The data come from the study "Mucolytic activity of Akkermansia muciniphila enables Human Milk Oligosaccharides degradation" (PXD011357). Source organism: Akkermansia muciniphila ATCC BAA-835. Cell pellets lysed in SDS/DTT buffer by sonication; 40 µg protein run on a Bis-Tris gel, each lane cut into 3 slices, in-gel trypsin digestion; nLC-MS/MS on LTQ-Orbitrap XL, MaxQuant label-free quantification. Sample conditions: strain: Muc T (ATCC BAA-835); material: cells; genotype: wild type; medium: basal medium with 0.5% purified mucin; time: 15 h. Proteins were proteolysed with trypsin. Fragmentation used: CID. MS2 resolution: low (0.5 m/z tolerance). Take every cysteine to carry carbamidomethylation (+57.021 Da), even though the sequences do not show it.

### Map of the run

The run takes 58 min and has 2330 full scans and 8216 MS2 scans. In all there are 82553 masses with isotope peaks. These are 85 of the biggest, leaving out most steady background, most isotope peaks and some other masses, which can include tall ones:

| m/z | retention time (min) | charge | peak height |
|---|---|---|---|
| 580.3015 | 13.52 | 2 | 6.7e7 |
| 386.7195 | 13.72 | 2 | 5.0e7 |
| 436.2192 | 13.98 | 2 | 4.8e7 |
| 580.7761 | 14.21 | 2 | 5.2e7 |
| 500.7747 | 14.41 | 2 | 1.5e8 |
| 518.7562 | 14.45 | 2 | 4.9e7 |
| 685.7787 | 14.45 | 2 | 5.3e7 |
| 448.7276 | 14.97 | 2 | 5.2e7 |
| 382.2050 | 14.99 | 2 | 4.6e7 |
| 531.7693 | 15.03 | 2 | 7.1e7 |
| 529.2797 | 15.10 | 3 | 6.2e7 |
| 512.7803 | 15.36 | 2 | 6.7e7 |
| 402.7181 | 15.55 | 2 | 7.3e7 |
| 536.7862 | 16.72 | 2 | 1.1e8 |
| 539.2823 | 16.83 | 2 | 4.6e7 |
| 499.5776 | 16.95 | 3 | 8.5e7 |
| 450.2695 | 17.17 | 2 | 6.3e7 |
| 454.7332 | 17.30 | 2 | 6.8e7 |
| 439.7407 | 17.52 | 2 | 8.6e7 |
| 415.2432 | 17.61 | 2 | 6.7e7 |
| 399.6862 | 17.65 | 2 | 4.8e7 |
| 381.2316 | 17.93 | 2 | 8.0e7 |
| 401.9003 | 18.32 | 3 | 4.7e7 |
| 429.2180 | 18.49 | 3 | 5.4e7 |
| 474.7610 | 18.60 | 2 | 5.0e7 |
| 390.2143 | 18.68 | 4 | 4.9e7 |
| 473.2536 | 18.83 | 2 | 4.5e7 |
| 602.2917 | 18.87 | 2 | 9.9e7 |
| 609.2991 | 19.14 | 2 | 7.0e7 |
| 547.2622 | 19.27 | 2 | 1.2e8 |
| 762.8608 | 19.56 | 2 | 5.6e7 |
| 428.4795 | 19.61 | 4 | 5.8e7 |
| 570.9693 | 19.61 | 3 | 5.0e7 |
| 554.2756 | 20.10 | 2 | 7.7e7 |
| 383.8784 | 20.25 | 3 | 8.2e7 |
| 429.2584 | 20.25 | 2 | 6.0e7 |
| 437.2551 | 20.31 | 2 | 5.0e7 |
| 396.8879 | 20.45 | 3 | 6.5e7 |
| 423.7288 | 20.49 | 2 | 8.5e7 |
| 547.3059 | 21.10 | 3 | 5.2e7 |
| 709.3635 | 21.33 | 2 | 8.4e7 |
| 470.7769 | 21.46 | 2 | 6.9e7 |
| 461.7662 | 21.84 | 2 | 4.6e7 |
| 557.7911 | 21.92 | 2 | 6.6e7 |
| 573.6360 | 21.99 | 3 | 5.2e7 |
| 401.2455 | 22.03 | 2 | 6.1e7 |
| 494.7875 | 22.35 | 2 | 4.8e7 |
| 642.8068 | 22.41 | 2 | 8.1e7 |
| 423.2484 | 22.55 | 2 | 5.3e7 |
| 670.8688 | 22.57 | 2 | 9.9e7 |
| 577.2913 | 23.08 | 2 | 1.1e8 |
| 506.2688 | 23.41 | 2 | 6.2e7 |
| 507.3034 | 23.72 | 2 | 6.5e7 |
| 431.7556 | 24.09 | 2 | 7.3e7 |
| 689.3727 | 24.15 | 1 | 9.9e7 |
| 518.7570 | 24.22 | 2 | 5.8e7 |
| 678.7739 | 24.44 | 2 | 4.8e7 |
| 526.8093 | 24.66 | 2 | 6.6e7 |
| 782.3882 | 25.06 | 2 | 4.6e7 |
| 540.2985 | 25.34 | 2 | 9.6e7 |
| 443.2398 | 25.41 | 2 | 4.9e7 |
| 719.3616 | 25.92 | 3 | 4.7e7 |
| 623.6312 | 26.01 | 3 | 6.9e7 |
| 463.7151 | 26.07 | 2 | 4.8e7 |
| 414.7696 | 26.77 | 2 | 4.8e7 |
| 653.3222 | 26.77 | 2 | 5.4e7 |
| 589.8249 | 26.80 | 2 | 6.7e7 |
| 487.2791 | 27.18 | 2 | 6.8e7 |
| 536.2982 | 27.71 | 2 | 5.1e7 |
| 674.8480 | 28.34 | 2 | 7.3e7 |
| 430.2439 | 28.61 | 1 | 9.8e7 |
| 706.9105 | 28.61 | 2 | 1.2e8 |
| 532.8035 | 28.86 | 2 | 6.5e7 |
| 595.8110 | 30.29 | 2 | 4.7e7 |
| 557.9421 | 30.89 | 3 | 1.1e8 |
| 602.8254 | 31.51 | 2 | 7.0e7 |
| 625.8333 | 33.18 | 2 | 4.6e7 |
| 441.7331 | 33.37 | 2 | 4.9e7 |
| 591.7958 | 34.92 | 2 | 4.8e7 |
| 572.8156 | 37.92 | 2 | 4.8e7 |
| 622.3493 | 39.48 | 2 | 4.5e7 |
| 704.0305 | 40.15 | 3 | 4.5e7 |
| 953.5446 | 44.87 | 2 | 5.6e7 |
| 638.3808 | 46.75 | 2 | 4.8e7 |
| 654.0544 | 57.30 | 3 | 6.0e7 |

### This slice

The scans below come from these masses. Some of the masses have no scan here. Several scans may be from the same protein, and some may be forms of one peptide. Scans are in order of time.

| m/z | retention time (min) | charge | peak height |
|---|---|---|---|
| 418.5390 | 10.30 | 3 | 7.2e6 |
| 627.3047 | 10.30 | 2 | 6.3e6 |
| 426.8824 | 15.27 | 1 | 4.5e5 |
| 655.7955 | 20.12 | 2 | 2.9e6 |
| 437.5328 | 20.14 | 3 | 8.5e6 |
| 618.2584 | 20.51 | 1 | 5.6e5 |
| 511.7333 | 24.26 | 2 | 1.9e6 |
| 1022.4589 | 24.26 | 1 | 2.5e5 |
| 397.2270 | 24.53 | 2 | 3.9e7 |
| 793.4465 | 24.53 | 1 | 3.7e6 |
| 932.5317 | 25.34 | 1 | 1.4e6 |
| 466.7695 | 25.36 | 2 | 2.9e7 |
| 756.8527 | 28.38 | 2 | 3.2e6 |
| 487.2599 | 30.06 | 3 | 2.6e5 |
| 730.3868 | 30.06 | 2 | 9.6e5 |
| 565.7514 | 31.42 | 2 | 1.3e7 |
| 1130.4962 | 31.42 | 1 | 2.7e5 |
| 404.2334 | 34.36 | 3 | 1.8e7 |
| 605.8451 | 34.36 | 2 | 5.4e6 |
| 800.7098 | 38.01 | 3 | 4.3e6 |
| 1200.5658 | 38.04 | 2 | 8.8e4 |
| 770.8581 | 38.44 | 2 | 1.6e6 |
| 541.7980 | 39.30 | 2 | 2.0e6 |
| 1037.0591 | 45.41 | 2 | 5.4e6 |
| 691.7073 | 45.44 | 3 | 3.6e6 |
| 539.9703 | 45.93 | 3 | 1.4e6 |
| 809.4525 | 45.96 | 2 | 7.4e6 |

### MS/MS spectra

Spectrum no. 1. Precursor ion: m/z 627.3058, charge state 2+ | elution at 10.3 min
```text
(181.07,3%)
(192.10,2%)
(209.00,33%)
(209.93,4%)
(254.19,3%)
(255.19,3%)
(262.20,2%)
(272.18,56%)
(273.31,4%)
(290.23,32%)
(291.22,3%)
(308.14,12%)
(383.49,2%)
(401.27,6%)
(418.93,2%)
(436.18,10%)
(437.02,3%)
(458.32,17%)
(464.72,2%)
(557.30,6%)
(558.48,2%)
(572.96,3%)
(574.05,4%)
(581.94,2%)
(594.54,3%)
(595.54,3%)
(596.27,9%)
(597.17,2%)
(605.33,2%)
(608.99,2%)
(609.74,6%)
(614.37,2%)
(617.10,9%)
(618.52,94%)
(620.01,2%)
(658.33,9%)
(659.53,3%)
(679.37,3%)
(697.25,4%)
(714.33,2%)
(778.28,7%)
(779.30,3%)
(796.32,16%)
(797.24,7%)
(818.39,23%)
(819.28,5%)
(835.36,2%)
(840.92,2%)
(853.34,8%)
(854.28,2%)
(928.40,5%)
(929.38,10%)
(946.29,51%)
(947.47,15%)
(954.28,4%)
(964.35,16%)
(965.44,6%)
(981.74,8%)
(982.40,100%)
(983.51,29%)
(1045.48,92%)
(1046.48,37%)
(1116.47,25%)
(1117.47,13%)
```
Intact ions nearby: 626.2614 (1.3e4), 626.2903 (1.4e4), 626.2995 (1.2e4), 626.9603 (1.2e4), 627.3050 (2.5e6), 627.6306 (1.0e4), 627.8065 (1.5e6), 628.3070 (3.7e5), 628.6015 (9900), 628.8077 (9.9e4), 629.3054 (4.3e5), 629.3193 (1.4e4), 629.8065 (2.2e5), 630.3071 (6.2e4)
Peptide: HAVQCTVGEPR
Reliability: confident
Lower-ranked matches: -
Protein: TonB-dependent receptor (Amuc_0336, B2UMW9)
Labelled peaks: 181.07 a2, 209.00 b2, 254.19 y2-H2O, 255.19 y2-NH3, 272.18 y2, 308.14 b3, 401.27 y3, 436.18 b4, 437.02 b4 13C, 458.32 y4, 557.30 y5, 558.48 y5 13C, 596.27 b5, 597.17 b5 13C, 618.52 parent-H2O²⁺, 658.33 y6, 659.53 y6 13C, 679.37 b6-H2O, 697.25 b6, 778.28 b7-H2O, 796.32 b7, 797.24 b7 13C, 818.39 y7, 819.28 y7 13C, 835.36 b8-H2O, 853.34 b8, 854.28 b8 13C, 928.40 y8-H2O, 929.38 y8-NH3, 946.29 y8, 947.47 y8 13C, 964.35 b9-H2O, 982.40 b9, 983.51 b9 13C, 1045.48 y9, 1046.48 y9 13C, 1116.47 y10, 1117.47 y10 13C

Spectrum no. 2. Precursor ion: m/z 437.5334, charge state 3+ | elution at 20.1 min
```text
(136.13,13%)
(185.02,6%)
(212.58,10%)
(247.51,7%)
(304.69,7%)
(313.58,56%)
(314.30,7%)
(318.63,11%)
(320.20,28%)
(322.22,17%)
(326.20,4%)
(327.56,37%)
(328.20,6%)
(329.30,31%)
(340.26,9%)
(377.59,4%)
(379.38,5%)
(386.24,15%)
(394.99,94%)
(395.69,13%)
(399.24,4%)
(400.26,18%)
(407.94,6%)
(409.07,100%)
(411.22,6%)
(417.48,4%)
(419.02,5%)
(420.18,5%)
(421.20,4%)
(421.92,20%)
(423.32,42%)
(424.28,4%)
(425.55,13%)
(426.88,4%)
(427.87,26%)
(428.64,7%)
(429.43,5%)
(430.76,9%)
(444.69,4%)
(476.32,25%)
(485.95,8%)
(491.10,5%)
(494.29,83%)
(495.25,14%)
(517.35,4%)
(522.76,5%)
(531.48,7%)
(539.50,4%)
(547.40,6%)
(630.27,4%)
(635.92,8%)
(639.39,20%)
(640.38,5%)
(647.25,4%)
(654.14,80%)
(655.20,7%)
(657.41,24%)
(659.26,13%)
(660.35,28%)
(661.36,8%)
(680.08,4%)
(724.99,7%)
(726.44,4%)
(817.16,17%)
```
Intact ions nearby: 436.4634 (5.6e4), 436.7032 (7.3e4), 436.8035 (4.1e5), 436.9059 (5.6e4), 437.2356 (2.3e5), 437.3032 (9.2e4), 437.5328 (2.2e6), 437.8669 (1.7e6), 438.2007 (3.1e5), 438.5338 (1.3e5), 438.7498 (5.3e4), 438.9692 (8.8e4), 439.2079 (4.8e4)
Peptide: CKDSYYATFR
Reliability: confident
Lower-ranked matches: -
Protein: TonB-dependent receptor (Amuc_0336, B2UMW9)
Labelled peaks: 136.13 Imm-Y, 318.63 b5-H2O²⁺, 320.20 y5-H2O²⁺, 322.22 y2, 327.56 b5²⁺, 329.30 y5²⁺, 386.24 b3-H2O, 400.26 b6-H2O²⁺, 409.07 b6²⁺, 423.32 y3, 424.28 y3 13C, 444.69 b7²⁺, 476.32 y4-H2O, 491.10 b4, 494.29 y4, 639.39 y5-H2O, 640.38 y5-H2O 13C, 654.14 b5, 655.20 b5 13C, 657.41 y5, 817.16 b6

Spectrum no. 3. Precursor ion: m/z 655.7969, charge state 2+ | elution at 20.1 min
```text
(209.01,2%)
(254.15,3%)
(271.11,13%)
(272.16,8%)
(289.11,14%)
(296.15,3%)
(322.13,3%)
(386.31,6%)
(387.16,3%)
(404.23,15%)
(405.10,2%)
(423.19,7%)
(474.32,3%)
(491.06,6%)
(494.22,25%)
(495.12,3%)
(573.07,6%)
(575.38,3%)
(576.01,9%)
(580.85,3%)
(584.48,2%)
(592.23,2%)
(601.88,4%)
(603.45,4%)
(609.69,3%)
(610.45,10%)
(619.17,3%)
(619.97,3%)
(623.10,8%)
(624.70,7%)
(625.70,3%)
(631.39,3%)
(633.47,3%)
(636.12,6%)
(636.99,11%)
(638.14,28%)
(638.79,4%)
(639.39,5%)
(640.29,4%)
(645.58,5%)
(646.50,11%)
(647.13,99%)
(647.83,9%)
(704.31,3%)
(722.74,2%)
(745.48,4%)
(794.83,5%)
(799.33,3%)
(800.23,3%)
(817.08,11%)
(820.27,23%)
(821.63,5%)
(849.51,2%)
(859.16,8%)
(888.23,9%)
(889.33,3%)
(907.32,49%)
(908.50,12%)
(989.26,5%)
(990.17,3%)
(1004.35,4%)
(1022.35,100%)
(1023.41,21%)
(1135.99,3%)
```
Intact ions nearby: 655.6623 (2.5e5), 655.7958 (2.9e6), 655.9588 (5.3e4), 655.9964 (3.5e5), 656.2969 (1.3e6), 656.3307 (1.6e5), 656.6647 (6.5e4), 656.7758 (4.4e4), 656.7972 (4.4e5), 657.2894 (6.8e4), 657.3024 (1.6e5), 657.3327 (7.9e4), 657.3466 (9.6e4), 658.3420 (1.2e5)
The same neutral mass as scan 2, in a different charge state and at about the same time. The peaks in common include that scan's b4, b6, y2, y3 and y4.
Peptide: CKDSYYATFR
Reliability: confident
Lower-ranked matches: -
Protein: TonB-dependent receptor (Amuc_0336, B2UMW9)
Labelled peaks: 271.11 b2-H2O, 289.11 b2, 322.13 y2, 404.23 b3, 423.19 y3, 491.06 b4, 494.22 y4, 495.12 y4 13C, 576.01 y9²⁺, 636.12 b5-H2O, 647.13 parent-H2O²⁺, 817.08 b6, 820.27 y6, 888.23 b7, 907.32 y7, 908.50 y7 13C, 989.26 b8, 990.17 b8 13C, 1004.35 y8-H2O, 1022.35 y8, 1023.41 y8 13C

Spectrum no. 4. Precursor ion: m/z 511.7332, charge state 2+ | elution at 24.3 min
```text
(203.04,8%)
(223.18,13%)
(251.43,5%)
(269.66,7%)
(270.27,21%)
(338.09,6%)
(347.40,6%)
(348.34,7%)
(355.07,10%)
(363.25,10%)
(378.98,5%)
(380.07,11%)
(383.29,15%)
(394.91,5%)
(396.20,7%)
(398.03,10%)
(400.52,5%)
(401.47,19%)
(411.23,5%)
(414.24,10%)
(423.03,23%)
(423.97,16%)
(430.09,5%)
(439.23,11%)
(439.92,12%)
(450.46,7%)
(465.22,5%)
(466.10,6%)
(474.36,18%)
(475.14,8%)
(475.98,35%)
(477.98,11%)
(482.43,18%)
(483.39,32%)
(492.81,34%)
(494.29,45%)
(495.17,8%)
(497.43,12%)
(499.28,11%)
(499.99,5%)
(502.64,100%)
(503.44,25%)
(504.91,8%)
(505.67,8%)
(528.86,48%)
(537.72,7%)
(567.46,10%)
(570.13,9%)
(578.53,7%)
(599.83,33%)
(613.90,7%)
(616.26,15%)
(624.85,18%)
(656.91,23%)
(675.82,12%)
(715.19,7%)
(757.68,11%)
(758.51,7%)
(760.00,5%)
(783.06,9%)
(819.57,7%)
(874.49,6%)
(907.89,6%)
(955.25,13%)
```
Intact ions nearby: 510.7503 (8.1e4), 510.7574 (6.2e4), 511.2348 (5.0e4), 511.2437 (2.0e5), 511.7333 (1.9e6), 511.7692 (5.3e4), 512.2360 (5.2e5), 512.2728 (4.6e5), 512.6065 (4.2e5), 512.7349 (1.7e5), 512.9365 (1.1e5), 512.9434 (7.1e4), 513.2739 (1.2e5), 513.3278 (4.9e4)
Against scan 2, this peptide measures about 288.13 Da lighter. Recurring here: scan 2's y3, y4 and y5. Moved by the same mass: that scan's b6 to 528.86 (b4 here).
Peptide: DSYYATFR
Reliability: fairly confident
Lower-ranked matches: -
Protein: TonB-dependent receptor (Amuc_0336, B2UMW9)
Labelled peaks: 423.03 y3, 494.29 y4, 495.17 y4 13C, 502.64 parent-H2O²⁺, 528.86 b4, 599.83 b5, 656.91 y5

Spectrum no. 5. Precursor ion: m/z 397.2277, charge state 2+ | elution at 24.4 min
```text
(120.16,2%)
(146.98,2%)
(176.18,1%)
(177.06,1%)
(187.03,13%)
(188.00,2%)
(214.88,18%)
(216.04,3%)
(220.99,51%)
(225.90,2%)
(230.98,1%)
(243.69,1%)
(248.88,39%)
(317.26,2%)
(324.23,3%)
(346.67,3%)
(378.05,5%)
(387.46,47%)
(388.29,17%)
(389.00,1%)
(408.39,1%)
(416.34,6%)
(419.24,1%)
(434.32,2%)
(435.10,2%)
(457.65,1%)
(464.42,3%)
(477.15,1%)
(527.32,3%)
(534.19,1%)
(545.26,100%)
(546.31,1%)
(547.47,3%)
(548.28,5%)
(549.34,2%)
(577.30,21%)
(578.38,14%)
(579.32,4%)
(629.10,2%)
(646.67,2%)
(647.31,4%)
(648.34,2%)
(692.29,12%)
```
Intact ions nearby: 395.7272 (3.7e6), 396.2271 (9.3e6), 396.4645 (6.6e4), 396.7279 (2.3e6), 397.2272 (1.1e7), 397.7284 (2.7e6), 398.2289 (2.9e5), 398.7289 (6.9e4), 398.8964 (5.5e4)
Peptide: TFEVGLK
Reliability: confident
Lower-ranked matches: -
Protein: TonB-dependent receptor (Amuc_0336, B2UMW9)
Labelled peaks: 146.98 y1, 220.99 a2, 248.88 b2, 317.26 y3, 346.67 y6²⁺, 378.05 b3, 416.34 y4, 527.32 y5-H2O, 545.26 y5, 546.31 y5 13C, 647.31 b6, 648.34 b6 13C, 692.29 y6

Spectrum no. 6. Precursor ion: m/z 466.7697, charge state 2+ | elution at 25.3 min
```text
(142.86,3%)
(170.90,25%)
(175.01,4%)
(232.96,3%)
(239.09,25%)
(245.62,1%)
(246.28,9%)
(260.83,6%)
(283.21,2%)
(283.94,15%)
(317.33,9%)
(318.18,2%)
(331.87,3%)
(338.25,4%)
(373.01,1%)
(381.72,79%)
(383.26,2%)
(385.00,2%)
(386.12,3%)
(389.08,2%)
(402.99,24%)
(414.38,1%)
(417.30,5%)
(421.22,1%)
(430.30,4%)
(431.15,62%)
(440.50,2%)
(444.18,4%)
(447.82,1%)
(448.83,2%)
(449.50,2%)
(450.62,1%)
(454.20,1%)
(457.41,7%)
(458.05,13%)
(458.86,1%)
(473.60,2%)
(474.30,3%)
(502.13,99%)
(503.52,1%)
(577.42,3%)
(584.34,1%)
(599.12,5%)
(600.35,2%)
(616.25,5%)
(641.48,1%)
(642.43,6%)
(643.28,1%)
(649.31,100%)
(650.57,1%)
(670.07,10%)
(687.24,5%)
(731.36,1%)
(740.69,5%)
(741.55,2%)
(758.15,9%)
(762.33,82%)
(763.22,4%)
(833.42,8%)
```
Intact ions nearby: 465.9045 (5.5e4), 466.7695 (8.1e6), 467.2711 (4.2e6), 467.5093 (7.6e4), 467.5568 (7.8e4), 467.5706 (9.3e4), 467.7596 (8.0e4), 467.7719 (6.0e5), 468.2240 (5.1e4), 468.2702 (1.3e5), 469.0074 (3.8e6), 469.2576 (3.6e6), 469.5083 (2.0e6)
Peptide: VALFANAAR
Reliability: confident
Lower-ranked matches: -
Protein: TonB-dependent receptor (Amuc_0336, B2UMW9)
Labelled peaks: 170.90 b2, 175.01 y1, 246.28 y2, 283.94 b3, 317.33 y3, 381.72 y7²⁺, 417.30 y8²⁺, 431.15 y4, 474.30 a5, 502.13 y5, 599.12 b6-NH3, 616.25 b6, 649.31 y6, 670.07 b7-NH3, 687.24 b7, 758.15 b8, 762.33 y7, 763.22 y7 13C, 833.42 y8

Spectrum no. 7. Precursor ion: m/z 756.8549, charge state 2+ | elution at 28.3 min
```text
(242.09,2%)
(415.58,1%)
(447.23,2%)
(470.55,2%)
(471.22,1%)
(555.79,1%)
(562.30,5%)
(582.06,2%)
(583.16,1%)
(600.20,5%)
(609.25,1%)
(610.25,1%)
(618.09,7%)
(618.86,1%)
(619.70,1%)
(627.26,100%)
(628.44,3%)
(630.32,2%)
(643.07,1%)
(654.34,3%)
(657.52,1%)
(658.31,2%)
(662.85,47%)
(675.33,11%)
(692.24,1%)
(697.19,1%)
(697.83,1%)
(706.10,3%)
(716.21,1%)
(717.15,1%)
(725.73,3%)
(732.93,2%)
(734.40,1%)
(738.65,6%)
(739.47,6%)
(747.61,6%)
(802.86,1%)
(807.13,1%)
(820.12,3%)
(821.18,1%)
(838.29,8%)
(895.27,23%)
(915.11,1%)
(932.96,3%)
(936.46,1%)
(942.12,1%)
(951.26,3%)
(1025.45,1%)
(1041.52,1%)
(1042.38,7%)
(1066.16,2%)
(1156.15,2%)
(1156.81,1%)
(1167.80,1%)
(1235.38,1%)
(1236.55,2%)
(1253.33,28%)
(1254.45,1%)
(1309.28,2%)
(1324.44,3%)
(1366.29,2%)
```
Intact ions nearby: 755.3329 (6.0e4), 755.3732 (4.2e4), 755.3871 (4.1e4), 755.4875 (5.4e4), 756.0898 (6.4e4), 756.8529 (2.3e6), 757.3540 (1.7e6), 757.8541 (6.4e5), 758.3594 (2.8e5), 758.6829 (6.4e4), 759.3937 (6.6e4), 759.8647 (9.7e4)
Peptide: TSAPNFGYLDENGK
Reliability: confident
Lower-ranked matches: -
Protein: TonB-dependent receptor (Amuc_0336, B2UMW9)
Labelled peaks: 562.30 y5, 600.20 b6-H2O, 618.09 b6, 627.26 y11²⁺, 662.85 y12²⁺, 675.33 y6 or b7, 706.10 y13²⁺, 747.61 parent-H2O²⁺, 895.27 y8, 951.26 b9, 1042.38 y9, 1066.16 b10, 1236.55 y11-NH3, 1253.33 y11, 1254.45 y11 13C, 1324.44 y12, 1366.29 b13

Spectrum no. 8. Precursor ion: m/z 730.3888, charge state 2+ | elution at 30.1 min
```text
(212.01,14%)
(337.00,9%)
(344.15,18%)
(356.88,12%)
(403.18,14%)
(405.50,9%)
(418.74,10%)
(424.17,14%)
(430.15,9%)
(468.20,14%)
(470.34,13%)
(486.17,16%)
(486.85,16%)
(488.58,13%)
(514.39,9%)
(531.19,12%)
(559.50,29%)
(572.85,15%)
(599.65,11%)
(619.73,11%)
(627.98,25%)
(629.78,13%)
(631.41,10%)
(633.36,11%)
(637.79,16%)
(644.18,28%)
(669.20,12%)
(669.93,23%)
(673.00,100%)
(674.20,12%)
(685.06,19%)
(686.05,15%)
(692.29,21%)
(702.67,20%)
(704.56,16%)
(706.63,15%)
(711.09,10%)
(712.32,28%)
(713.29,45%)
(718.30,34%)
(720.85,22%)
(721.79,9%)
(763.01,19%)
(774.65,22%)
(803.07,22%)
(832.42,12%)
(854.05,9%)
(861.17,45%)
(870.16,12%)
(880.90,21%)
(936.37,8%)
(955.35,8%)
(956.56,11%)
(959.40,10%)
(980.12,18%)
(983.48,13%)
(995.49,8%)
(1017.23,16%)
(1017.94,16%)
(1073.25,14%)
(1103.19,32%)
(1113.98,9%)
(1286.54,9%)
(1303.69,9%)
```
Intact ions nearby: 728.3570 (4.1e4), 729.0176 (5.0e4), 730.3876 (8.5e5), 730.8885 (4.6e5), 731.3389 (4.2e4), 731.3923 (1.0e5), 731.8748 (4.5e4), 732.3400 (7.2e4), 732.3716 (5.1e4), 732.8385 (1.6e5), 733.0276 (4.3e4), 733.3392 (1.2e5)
Peptide: AEGVELSLNGEITK
Reliability: fairly confident
Lower-ranked matches: -
Protein: TonB-dependent receptor (Amuc_0336, B2UMW9)
Labelled peaks: 344.15 y3-NH3, 356.88 b4, 468.20 b5-H2O, 486.17 b5, 644.18 y6-NH3, 861.17 y8, 1103.19 y10

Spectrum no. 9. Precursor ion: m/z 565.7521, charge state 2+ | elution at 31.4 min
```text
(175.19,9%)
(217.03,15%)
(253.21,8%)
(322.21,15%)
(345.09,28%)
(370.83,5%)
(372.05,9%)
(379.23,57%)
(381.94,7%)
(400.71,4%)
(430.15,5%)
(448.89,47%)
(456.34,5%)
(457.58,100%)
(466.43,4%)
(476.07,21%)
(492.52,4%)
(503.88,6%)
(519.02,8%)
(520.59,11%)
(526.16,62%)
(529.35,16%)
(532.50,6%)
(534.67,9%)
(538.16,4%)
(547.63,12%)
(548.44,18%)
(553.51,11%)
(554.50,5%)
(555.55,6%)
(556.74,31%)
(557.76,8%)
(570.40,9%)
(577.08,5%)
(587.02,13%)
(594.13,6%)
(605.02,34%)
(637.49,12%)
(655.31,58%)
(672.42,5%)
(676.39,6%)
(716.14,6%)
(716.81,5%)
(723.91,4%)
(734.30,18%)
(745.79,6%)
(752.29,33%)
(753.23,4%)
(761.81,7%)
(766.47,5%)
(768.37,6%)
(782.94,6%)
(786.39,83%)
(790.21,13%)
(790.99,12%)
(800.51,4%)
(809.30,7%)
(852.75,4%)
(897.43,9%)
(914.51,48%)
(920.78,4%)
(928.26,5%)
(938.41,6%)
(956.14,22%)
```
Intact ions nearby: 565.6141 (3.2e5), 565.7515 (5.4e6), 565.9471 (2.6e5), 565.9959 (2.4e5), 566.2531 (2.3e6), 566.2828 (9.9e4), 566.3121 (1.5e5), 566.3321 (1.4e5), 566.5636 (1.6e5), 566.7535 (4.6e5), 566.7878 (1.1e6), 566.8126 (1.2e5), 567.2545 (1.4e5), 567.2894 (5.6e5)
Peptide: TDQMEFGFR
Reliability: confident
Lower-ranked matches: -
Protein: TonB-dependent receptor (Amuc_0336, B2UMW9)
Labelled peaks: 175.19 y1, 217.03 b2, 322.21 y2, 345.09 b3, 379.23 y3, 457.58 y7²⁺, 476.07 b4, 526.16 y4, 556.74 parent-H2O²⁺, 605.02 b5, 655.31 y5, 734.30 b6-H2O, 752.29 b6, 753.23 b6 13C, 768.37 y6-H2O, 786.39 y6, 809.30 b7, 897.43 y7-NH3, 914.51 y7, 938.41 b8-H2O, 956.14 b8

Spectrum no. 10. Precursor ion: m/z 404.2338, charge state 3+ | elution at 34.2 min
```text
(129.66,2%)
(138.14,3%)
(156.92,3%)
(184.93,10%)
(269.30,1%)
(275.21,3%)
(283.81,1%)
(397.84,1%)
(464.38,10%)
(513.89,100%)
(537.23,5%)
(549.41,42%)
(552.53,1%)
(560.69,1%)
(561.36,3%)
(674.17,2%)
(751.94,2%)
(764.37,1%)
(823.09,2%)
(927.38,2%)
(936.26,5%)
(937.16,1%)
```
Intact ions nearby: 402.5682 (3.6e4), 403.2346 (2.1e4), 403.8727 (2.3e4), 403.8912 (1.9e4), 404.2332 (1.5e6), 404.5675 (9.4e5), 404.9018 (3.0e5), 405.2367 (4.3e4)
Peptide: LAVYNIFDKK
Reliability: confident
Lower-ranked matches: -
Protein: TonB-dependent receptor (Amuc_0336, B2UMW9)
Labelled peaks: 138.14 y2²⁺, 156.92 a2, 184.93 b2, 275.21 y2, 464.38 y7²⁺, 513.89 y8²⁺, 537.23 y4, 549.41 y9²⁺, 561.36 b5, 764.37 y6, 927.38 y7, 936.26 b8, 937.16 b8 13C

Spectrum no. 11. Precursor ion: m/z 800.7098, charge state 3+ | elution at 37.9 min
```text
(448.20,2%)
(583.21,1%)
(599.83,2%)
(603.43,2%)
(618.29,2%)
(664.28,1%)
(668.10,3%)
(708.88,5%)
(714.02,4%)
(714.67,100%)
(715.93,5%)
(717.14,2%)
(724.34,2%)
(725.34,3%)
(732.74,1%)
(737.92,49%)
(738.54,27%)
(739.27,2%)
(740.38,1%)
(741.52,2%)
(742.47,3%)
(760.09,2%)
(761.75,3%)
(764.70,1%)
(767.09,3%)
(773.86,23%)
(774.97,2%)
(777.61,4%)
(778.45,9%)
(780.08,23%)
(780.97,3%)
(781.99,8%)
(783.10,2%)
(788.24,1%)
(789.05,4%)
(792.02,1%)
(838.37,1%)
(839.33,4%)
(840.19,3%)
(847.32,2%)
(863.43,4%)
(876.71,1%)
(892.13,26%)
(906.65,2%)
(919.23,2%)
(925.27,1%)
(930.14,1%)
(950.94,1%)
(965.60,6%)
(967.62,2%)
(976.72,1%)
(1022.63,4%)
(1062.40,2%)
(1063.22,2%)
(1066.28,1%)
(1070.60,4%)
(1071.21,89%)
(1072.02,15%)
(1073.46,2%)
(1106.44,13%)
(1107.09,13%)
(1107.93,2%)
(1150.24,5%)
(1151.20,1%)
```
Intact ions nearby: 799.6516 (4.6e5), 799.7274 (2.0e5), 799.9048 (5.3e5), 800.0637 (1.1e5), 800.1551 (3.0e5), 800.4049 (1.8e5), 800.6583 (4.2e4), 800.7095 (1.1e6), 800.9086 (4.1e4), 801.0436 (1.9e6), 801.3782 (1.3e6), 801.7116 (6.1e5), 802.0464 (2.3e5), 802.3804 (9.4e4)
Relative to scan 7, this peptide measures about 887.41 Da heavier. Shifted by that mass, divided by the ion's charge: that scan's y11²⁺ to 1071.21 (y18²⁺ here), y12²⁺ to 1106.44 (y19²⁺ here), y13²⁺ to 1150.24 (y20²⁺ here).
Peptide: TSAPNFGYLDENGKELTDSWR
Reliability: confident
Lower-ranked matches: -
Protein: TonB-dependent receptor (Amuc_0336, B2UMW9)
Labelled peaks: 668.10 y11²⁺, 714.67 y18³⁺, 725.34 y12²⁺, 737.92 y19³⁺, 781.99 y13²⁺, 863.43 y14²⁺, 892.13 y15²⁺, 965.60 y16²⁺, 1022.63 y17²⁺, 1071.21 y18²⁺, 1073.46 y9-H2O, 1106.44 y19²⁺, 1150.24 y20²⁺

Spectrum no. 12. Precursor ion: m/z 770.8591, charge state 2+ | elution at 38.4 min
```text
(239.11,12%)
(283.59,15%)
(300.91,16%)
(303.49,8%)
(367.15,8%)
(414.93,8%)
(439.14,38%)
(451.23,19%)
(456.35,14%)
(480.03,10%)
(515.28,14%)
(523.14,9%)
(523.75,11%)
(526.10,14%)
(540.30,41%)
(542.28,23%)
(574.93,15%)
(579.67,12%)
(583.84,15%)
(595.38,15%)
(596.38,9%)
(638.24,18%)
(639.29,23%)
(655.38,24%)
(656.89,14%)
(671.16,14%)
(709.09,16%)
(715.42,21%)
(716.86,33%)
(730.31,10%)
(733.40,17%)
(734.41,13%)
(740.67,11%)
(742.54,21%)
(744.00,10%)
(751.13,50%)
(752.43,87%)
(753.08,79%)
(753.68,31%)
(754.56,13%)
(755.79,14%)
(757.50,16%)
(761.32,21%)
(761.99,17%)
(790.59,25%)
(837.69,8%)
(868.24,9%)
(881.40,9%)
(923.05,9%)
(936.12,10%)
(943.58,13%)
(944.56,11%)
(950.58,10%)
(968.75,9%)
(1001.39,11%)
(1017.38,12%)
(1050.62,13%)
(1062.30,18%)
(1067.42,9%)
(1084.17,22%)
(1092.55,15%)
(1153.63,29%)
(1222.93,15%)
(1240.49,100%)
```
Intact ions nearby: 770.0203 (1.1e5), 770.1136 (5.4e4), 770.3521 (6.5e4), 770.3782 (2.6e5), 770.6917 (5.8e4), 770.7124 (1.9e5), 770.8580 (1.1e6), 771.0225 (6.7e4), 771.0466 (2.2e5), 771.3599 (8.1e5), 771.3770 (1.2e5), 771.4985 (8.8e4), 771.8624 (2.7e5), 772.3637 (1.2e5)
Peptide: NWSSYLSYTYTR
Reliability: confident
Lower-ranked matches: -
Protein: TonB-dependent receptor (Amuc_0336, B2UMW9)
Labelled peaks: 300.91 b2, 439.14 y3, 523.14 y4-NH3, 540.30 y4, 638.24 b5, 733.40 b6-H2O, 751.13 b6, 761.99 parent-H2O²⁺, 1001.39 b8, 1153.63 y9, 1240.49 y10

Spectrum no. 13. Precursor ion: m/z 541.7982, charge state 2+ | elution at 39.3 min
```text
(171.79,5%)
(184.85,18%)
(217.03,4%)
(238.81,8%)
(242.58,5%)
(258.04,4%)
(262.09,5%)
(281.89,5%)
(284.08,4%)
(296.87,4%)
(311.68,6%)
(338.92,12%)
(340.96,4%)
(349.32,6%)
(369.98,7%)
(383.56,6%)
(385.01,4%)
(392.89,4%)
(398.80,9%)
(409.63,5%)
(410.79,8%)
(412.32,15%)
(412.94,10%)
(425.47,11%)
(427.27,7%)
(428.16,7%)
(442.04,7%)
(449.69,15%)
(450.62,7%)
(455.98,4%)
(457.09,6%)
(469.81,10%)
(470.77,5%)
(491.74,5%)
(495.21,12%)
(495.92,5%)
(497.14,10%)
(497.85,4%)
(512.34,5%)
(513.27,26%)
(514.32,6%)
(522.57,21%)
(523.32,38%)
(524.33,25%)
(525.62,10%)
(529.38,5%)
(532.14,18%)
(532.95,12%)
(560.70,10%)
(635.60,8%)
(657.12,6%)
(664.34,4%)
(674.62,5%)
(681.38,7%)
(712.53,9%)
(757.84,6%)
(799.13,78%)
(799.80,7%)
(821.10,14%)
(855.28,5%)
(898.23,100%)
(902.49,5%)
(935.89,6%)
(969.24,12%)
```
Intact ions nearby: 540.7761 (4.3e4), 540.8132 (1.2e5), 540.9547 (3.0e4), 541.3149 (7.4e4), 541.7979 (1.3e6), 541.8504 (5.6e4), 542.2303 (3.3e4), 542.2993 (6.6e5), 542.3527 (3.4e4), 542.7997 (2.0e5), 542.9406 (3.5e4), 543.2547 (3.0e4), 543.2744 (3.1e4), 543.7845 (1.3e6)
Against scan 10, this peptide measures about 128.10 Da lighter. Recurring here: scan 10's b2. Shifted by that mass, divided by the ion's charge: scan 10's y7 to 799.13 (y6 here), y8²⁺ to 449.69 (y7²⁺ here).
Peptide: LAVYNIFDK
Reliability: confident
Lower-ranked matches: -
Protein: TonB-dependent receptor (Amuc_0336, B2UMW9)
Labelled peaks: 184.85 b2, 284.08 b3, 449.69 y7²⁺, 657.12 b6-NH3, 799.13 y6, 821.10 b7, 898.23 y7, 969.24 y8

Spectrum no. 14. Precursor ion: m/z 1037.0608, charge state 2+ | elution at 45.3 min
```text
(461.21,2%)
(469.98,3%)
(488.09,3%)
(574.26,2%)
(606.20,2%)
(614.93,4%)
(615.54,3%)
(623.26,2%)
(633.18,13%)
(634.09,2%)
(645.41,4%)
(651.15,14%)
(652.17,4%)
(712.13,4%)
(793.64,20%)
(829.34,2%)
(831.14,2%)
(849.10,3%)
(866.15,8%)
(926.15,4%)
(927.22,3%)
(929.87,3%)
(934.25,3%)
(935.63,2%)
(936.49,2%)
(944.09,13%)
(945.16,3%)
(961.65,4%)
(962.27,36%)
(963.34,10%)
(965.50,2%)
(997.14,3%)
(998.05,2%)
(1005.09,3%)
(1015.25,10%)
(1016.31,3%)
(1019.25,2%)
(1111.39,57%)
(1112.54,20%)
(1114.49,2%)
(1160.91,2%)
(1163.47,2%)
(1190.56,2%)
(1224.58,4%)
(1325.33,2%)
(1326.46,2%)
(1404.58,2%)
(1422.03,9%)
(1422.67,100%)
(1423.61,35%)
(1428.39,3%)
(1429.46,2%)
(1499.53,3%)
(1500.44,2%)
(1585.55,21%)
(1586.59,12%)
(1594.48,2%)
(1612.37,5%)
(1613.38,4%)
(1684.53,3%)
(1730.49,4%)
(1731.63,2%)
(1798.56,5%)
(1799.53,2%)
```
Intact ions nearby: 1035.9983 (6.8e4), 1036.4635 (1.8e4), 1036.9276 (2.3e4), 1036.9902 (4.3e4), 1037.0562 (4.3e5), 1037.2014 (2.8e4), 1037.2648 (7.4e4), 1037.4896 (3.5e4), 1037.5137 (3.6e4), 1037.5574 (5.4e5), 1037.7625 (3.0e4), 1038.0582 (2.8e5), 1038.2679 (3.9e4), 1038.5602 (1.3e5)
Peptide: TTGEVYPTIAPNALALWQK
Reliability: confident
Lower-ranked matches: -
Protein: TonB-dependent receptor (Amuc_0336, B2UMW9)
Labelled peaks: 461.21 y3, 469.98 b5-H2O, 488.09 b5, 574.26 y4, 623.26 a6, 633.18 b6-H2O, 634.09 b6-H2O 13C, 645.41 y5, 651.15 b6, 652.17 b6 13C, 793.64 y14²⁺, 829.34 y7, 831.14 b8-H2O, 849.10 b8, 934.25 a9, 944.09 b9-H2O, 945.16 b9-H2O 13C, 962.27 b9, 963.34 b9 13C, 1015.25 b10-H2O, 1016.31 b10-H2O 13C, 1111.39 y10, 1112.54 y10 13C, 1224.58 y11, 1404.58 y13-H2O, 1422.67 y13, 1423.61 y13 13C, 1428.39 b14, 1429.46 b14 13C, 1499.53 b15, 1500.44 b15 13C, 1585.55 y14, 1586.59 y14 13C, 1798.56 b17, 1799.53 b17 13C

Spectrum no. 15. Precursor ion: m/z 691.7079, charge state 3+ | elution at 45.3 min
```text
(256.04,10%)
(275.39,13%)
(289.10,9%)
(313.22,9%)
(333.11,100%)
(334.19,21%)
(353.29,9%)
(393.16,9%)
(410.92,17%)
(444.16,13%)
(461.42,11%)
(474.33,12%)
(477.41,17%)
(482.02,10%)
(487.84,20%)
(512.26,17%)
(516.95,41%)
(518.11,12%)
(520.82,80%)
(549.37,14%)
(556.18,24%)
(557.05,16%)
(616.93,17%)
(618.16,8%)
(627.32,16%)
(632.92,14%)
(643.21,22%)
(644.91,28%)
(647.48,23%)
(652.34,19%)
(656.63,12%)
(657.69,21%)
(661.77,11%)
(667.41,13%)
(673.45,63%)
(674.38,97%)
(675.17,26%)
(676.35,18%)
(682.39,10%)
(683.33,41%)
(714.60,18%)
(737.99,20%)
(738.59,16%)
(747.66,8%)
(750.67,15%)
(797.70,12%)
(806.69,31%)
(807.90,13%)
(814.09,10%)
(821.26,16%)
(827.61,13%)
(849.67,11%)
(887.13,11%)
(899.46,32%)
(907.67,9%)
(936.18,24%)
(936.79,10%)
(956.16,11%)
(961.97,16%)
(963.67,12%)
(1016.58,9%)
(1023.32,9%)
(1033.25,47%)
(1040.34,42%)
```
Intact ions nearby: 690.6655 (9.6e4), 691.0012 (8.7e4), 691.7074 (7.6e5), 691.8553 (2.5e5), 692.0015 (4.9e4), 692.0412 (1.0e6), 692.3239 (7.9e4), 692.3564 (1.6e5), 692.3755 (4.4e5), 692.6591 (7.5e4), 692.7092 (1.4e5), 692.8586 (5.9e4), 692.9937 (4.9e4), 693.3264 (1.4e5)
Peptide: TTGEVYPTIAPNALALWQK
Reliability: confident
Lower-ranked matches: -
Protein: TonB-dependent receptor (Amuc_0336, B2UMW9)
Labelled peaks: 487.84 b5, 516.95 b10²⁺, 520.82 y9²⁺, 644.91 y5, 714.60 b14²⁺, 806.69 b16²⁺, 963.67 b18²⁺, 1033.25 b10, 1040.34 y9

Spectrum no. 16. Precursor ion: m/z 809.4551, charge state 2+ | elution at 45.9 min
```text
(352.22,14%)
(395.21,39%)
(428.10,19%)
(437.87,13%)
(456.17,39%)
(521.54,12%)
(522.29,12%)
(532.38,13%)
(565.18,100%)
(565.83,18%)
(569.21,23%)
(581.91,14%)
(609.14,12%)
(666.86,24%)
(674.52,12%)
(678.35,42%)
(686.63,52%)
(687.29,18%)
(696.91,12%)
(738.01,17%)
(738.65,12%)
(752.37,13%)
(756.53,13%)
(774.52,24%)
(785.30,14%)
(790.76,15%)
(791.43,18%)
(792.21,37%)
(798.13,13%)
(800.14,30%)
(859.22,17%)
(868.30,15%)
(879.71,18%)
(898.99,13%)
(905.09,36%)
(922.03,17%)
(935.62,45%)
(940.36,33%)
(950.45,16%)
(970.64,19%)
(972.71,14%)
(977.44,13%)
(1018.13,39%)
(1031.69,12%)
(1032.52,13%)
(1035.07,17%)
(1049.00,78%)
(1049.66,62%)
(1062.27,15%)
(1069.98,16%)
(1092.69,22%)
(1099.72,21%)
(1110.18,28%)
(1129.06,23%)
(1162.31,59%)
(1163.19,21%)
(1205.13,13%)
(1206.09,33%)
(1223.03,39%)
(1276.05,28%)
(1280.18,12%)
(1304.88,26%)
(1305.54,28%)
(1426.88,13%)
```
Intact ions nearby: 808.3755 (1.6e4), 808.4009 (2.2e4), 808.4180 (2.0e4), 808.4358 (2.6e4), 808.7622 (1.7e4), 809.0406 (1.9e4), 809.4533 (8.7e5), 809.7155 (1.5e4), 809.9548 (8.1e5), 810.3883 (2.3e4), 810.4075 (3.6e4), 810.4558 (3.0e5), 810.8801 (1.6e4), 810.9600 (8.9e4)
Peptide: IDGGLLNGTVLGLGYR
Reliability: confident
Lower-ranked matches: -
Protein: TonB-dependent receptor (Amuc_0336, B2UMW9)
Labelled peaks: 395.21 y3, 428.10 a5, 456.17 b5, 565.18 y5, 569.21 b6, 581.91 y11²⁺, 666.86 y13²⁺, 678.35 y6, 800.14 parent-H2O²⁺, 935.62 y9, 940.36 b10, 1032.52 y10-NH3, 1049.66 y10, 1092.69 b12-H2O, 1162.31 y11, 1163.19 y11 13C

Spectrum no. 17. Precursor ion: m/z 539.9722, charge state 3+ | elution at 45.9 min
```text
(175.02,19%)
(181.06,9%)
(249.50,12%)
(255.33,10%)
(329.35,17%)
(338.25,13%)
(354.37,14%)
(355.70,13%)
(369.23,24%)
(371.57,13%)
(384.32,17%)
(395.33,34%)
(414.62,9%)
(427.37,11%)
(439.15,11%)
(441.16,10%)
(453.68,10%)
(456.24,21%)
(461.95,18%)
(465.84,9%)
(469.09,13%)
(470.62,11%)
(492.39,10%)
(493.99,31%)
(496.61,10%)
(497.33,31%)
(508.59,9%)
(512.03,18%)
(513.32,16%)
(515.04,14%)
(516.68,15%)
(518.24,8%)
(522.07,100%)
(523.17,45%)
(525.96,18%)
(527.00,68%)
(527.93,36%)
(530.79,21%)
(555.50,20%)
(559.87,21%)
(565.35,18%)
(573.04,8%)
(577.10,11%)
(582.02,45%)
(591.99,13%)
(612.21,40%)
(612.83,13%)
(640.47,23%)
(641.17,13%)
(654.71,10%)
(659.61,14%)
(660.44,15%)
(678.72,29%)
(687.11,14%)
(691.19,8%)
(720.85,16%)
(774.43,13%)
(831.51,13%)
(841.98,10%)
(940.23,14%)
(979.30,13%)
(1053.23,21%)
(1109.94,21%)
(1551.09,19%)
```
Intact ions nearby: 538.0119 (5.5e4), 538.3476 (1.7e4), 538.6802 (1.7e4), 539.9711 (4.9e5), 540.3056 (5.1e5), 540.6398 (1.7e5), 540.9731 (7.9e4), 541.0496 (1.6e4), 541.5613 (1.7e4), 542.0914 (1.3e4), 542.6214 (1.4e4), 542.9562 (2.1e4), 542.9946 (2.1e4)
The same neutral mass as scan 16, in a different charge state and at about the same time. Shared peaks include that scan's b5, y3, y5 and y11²⁺.
Peptide: IDGGLLNGTVLGLGYR
Reliability: fairly confident
Lower-ranked matches: -
Protein: TonB-dependent receptor (Amuc_0336, B2UMW9)
Labelled peaks: 175.02 y1, 338.25 y2, 395.33 y3, 456.24 b5, 461.95 b10-H2O²⁺, 527.00 b11²⁺, 565.35 y5, 573.04 y11-H2O²⁺, 582.02 y11²⁺, 612.21 b13²⁺, 641.17 b14²⁺, 660.44 y6-H2O

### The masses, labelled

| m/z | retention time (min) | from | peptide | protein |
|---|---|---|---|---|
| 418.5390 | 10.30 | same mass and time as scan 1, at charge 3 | HAVQCTVGEPR | TonB-dependent receptor (B2UMW9) |
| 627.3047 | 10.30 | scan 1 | HAVQCTVGEPR | TonB-dependent receptor (B2UMW9) |
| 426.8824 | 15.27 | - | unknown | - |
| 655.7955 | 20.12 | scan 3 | CKDSYYATFR | TonB-dependent receptor (B2UMW9) |
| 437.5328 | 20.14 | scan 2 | CKDSYYATFR | TonB-dependent receptor (B2UMW9) |
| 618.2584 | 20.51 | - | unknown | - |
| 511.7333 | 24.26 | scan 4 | DSYYATFR | TonB-dependent receptor (B2UMW9) |
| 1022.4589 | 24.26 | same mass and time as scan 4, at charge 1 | DSYYATFR | TonB-dependent receptor (B2UMW9) |
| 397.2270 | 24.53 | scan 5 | TFEVGLK | TonB-dependent receptor (B2UMW9) |
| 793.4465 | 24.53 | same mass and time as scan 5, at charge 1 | TFEVGLK | TonB-dependent receptor (B2UMW9) |
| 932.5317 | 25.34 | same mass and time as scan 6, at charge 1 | VALFANAAR | TonB-dependent receptor (B2UMW9) |
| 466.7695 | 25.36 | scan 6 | VALFANAAR | TonB-dependent receptor (B2UMW9) |
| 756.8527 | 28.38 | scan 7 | TSAPNFGYLDENGK | TonB-dependent receptor (B2UMW9) |
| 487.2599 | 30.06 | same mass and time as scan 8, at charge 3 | AEGVELSLNGEITK | TonB-dependent receptor (B2UMW9) |
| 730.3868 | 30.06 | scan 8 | AEGVELSLNGEITK | TonB-dependent receptor (B2UMW9) |
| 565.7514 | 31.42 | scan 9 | TDQMEFGFR | TonB-dependent receptor (B2UMW9) |
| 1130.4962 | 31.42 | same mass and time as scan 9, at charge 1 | TDQMEFGFR | TonB-dependent receptor (B2UMW9) |
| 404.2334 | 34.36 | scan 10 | LAVYNIFDKK | TonB-dependent receptor (B2UMW9) |
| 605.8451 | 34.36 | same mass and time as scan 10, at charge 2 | LAVYNIFDKK | TonB-dependent receptor (B2UMW9) |
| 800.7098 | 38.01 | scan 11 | TSAPNFGYLDENGKELTDSWR | TonB-dependent receptor (B2UMW9) |
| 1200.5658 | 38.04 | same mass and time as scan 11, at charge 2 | TSAPNFGYLDENGKELTDSWR | TonB-dependent receptor (B2UMW9) |
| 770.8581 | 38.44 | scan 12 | NWSSYLSYTYTR | TonB-dependent receptor (B2UMW9) |
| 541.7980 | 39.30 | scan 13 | LAVYNIFDK | TonB-dependent receptor (B2UMW9) |
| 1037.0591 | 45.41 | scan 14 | TTGEVYPTIAPNALALWQK | TonB-dependent receptor (B2UMW9) |
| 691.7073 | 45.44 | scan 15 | TTGEVYPTIAPNALALWQK | TonB-dependent receptor (B2UMW9) |
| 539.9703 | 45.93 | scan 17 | IDGGLLNGTVLGLGYR | TonB-dependent receptor (B2UMW9) |
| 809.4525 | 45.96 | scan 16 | IDGGLLNGTVLGLGYR | TonB-dependent receptor (B2UMW9) |

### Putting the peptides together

- Scans 1, 2, 3, 4, 5, 6, 7, 8, 9, 10, 11, 12, 13, 14, 15, 16 and 17: 14 peptides of TonB-dependent receptor (Amuc_0336, B2UMW9). These scans cover residues 513-551, 591-616, 621-639, 642-667, 704-713 and 720-737 of its 740 residues.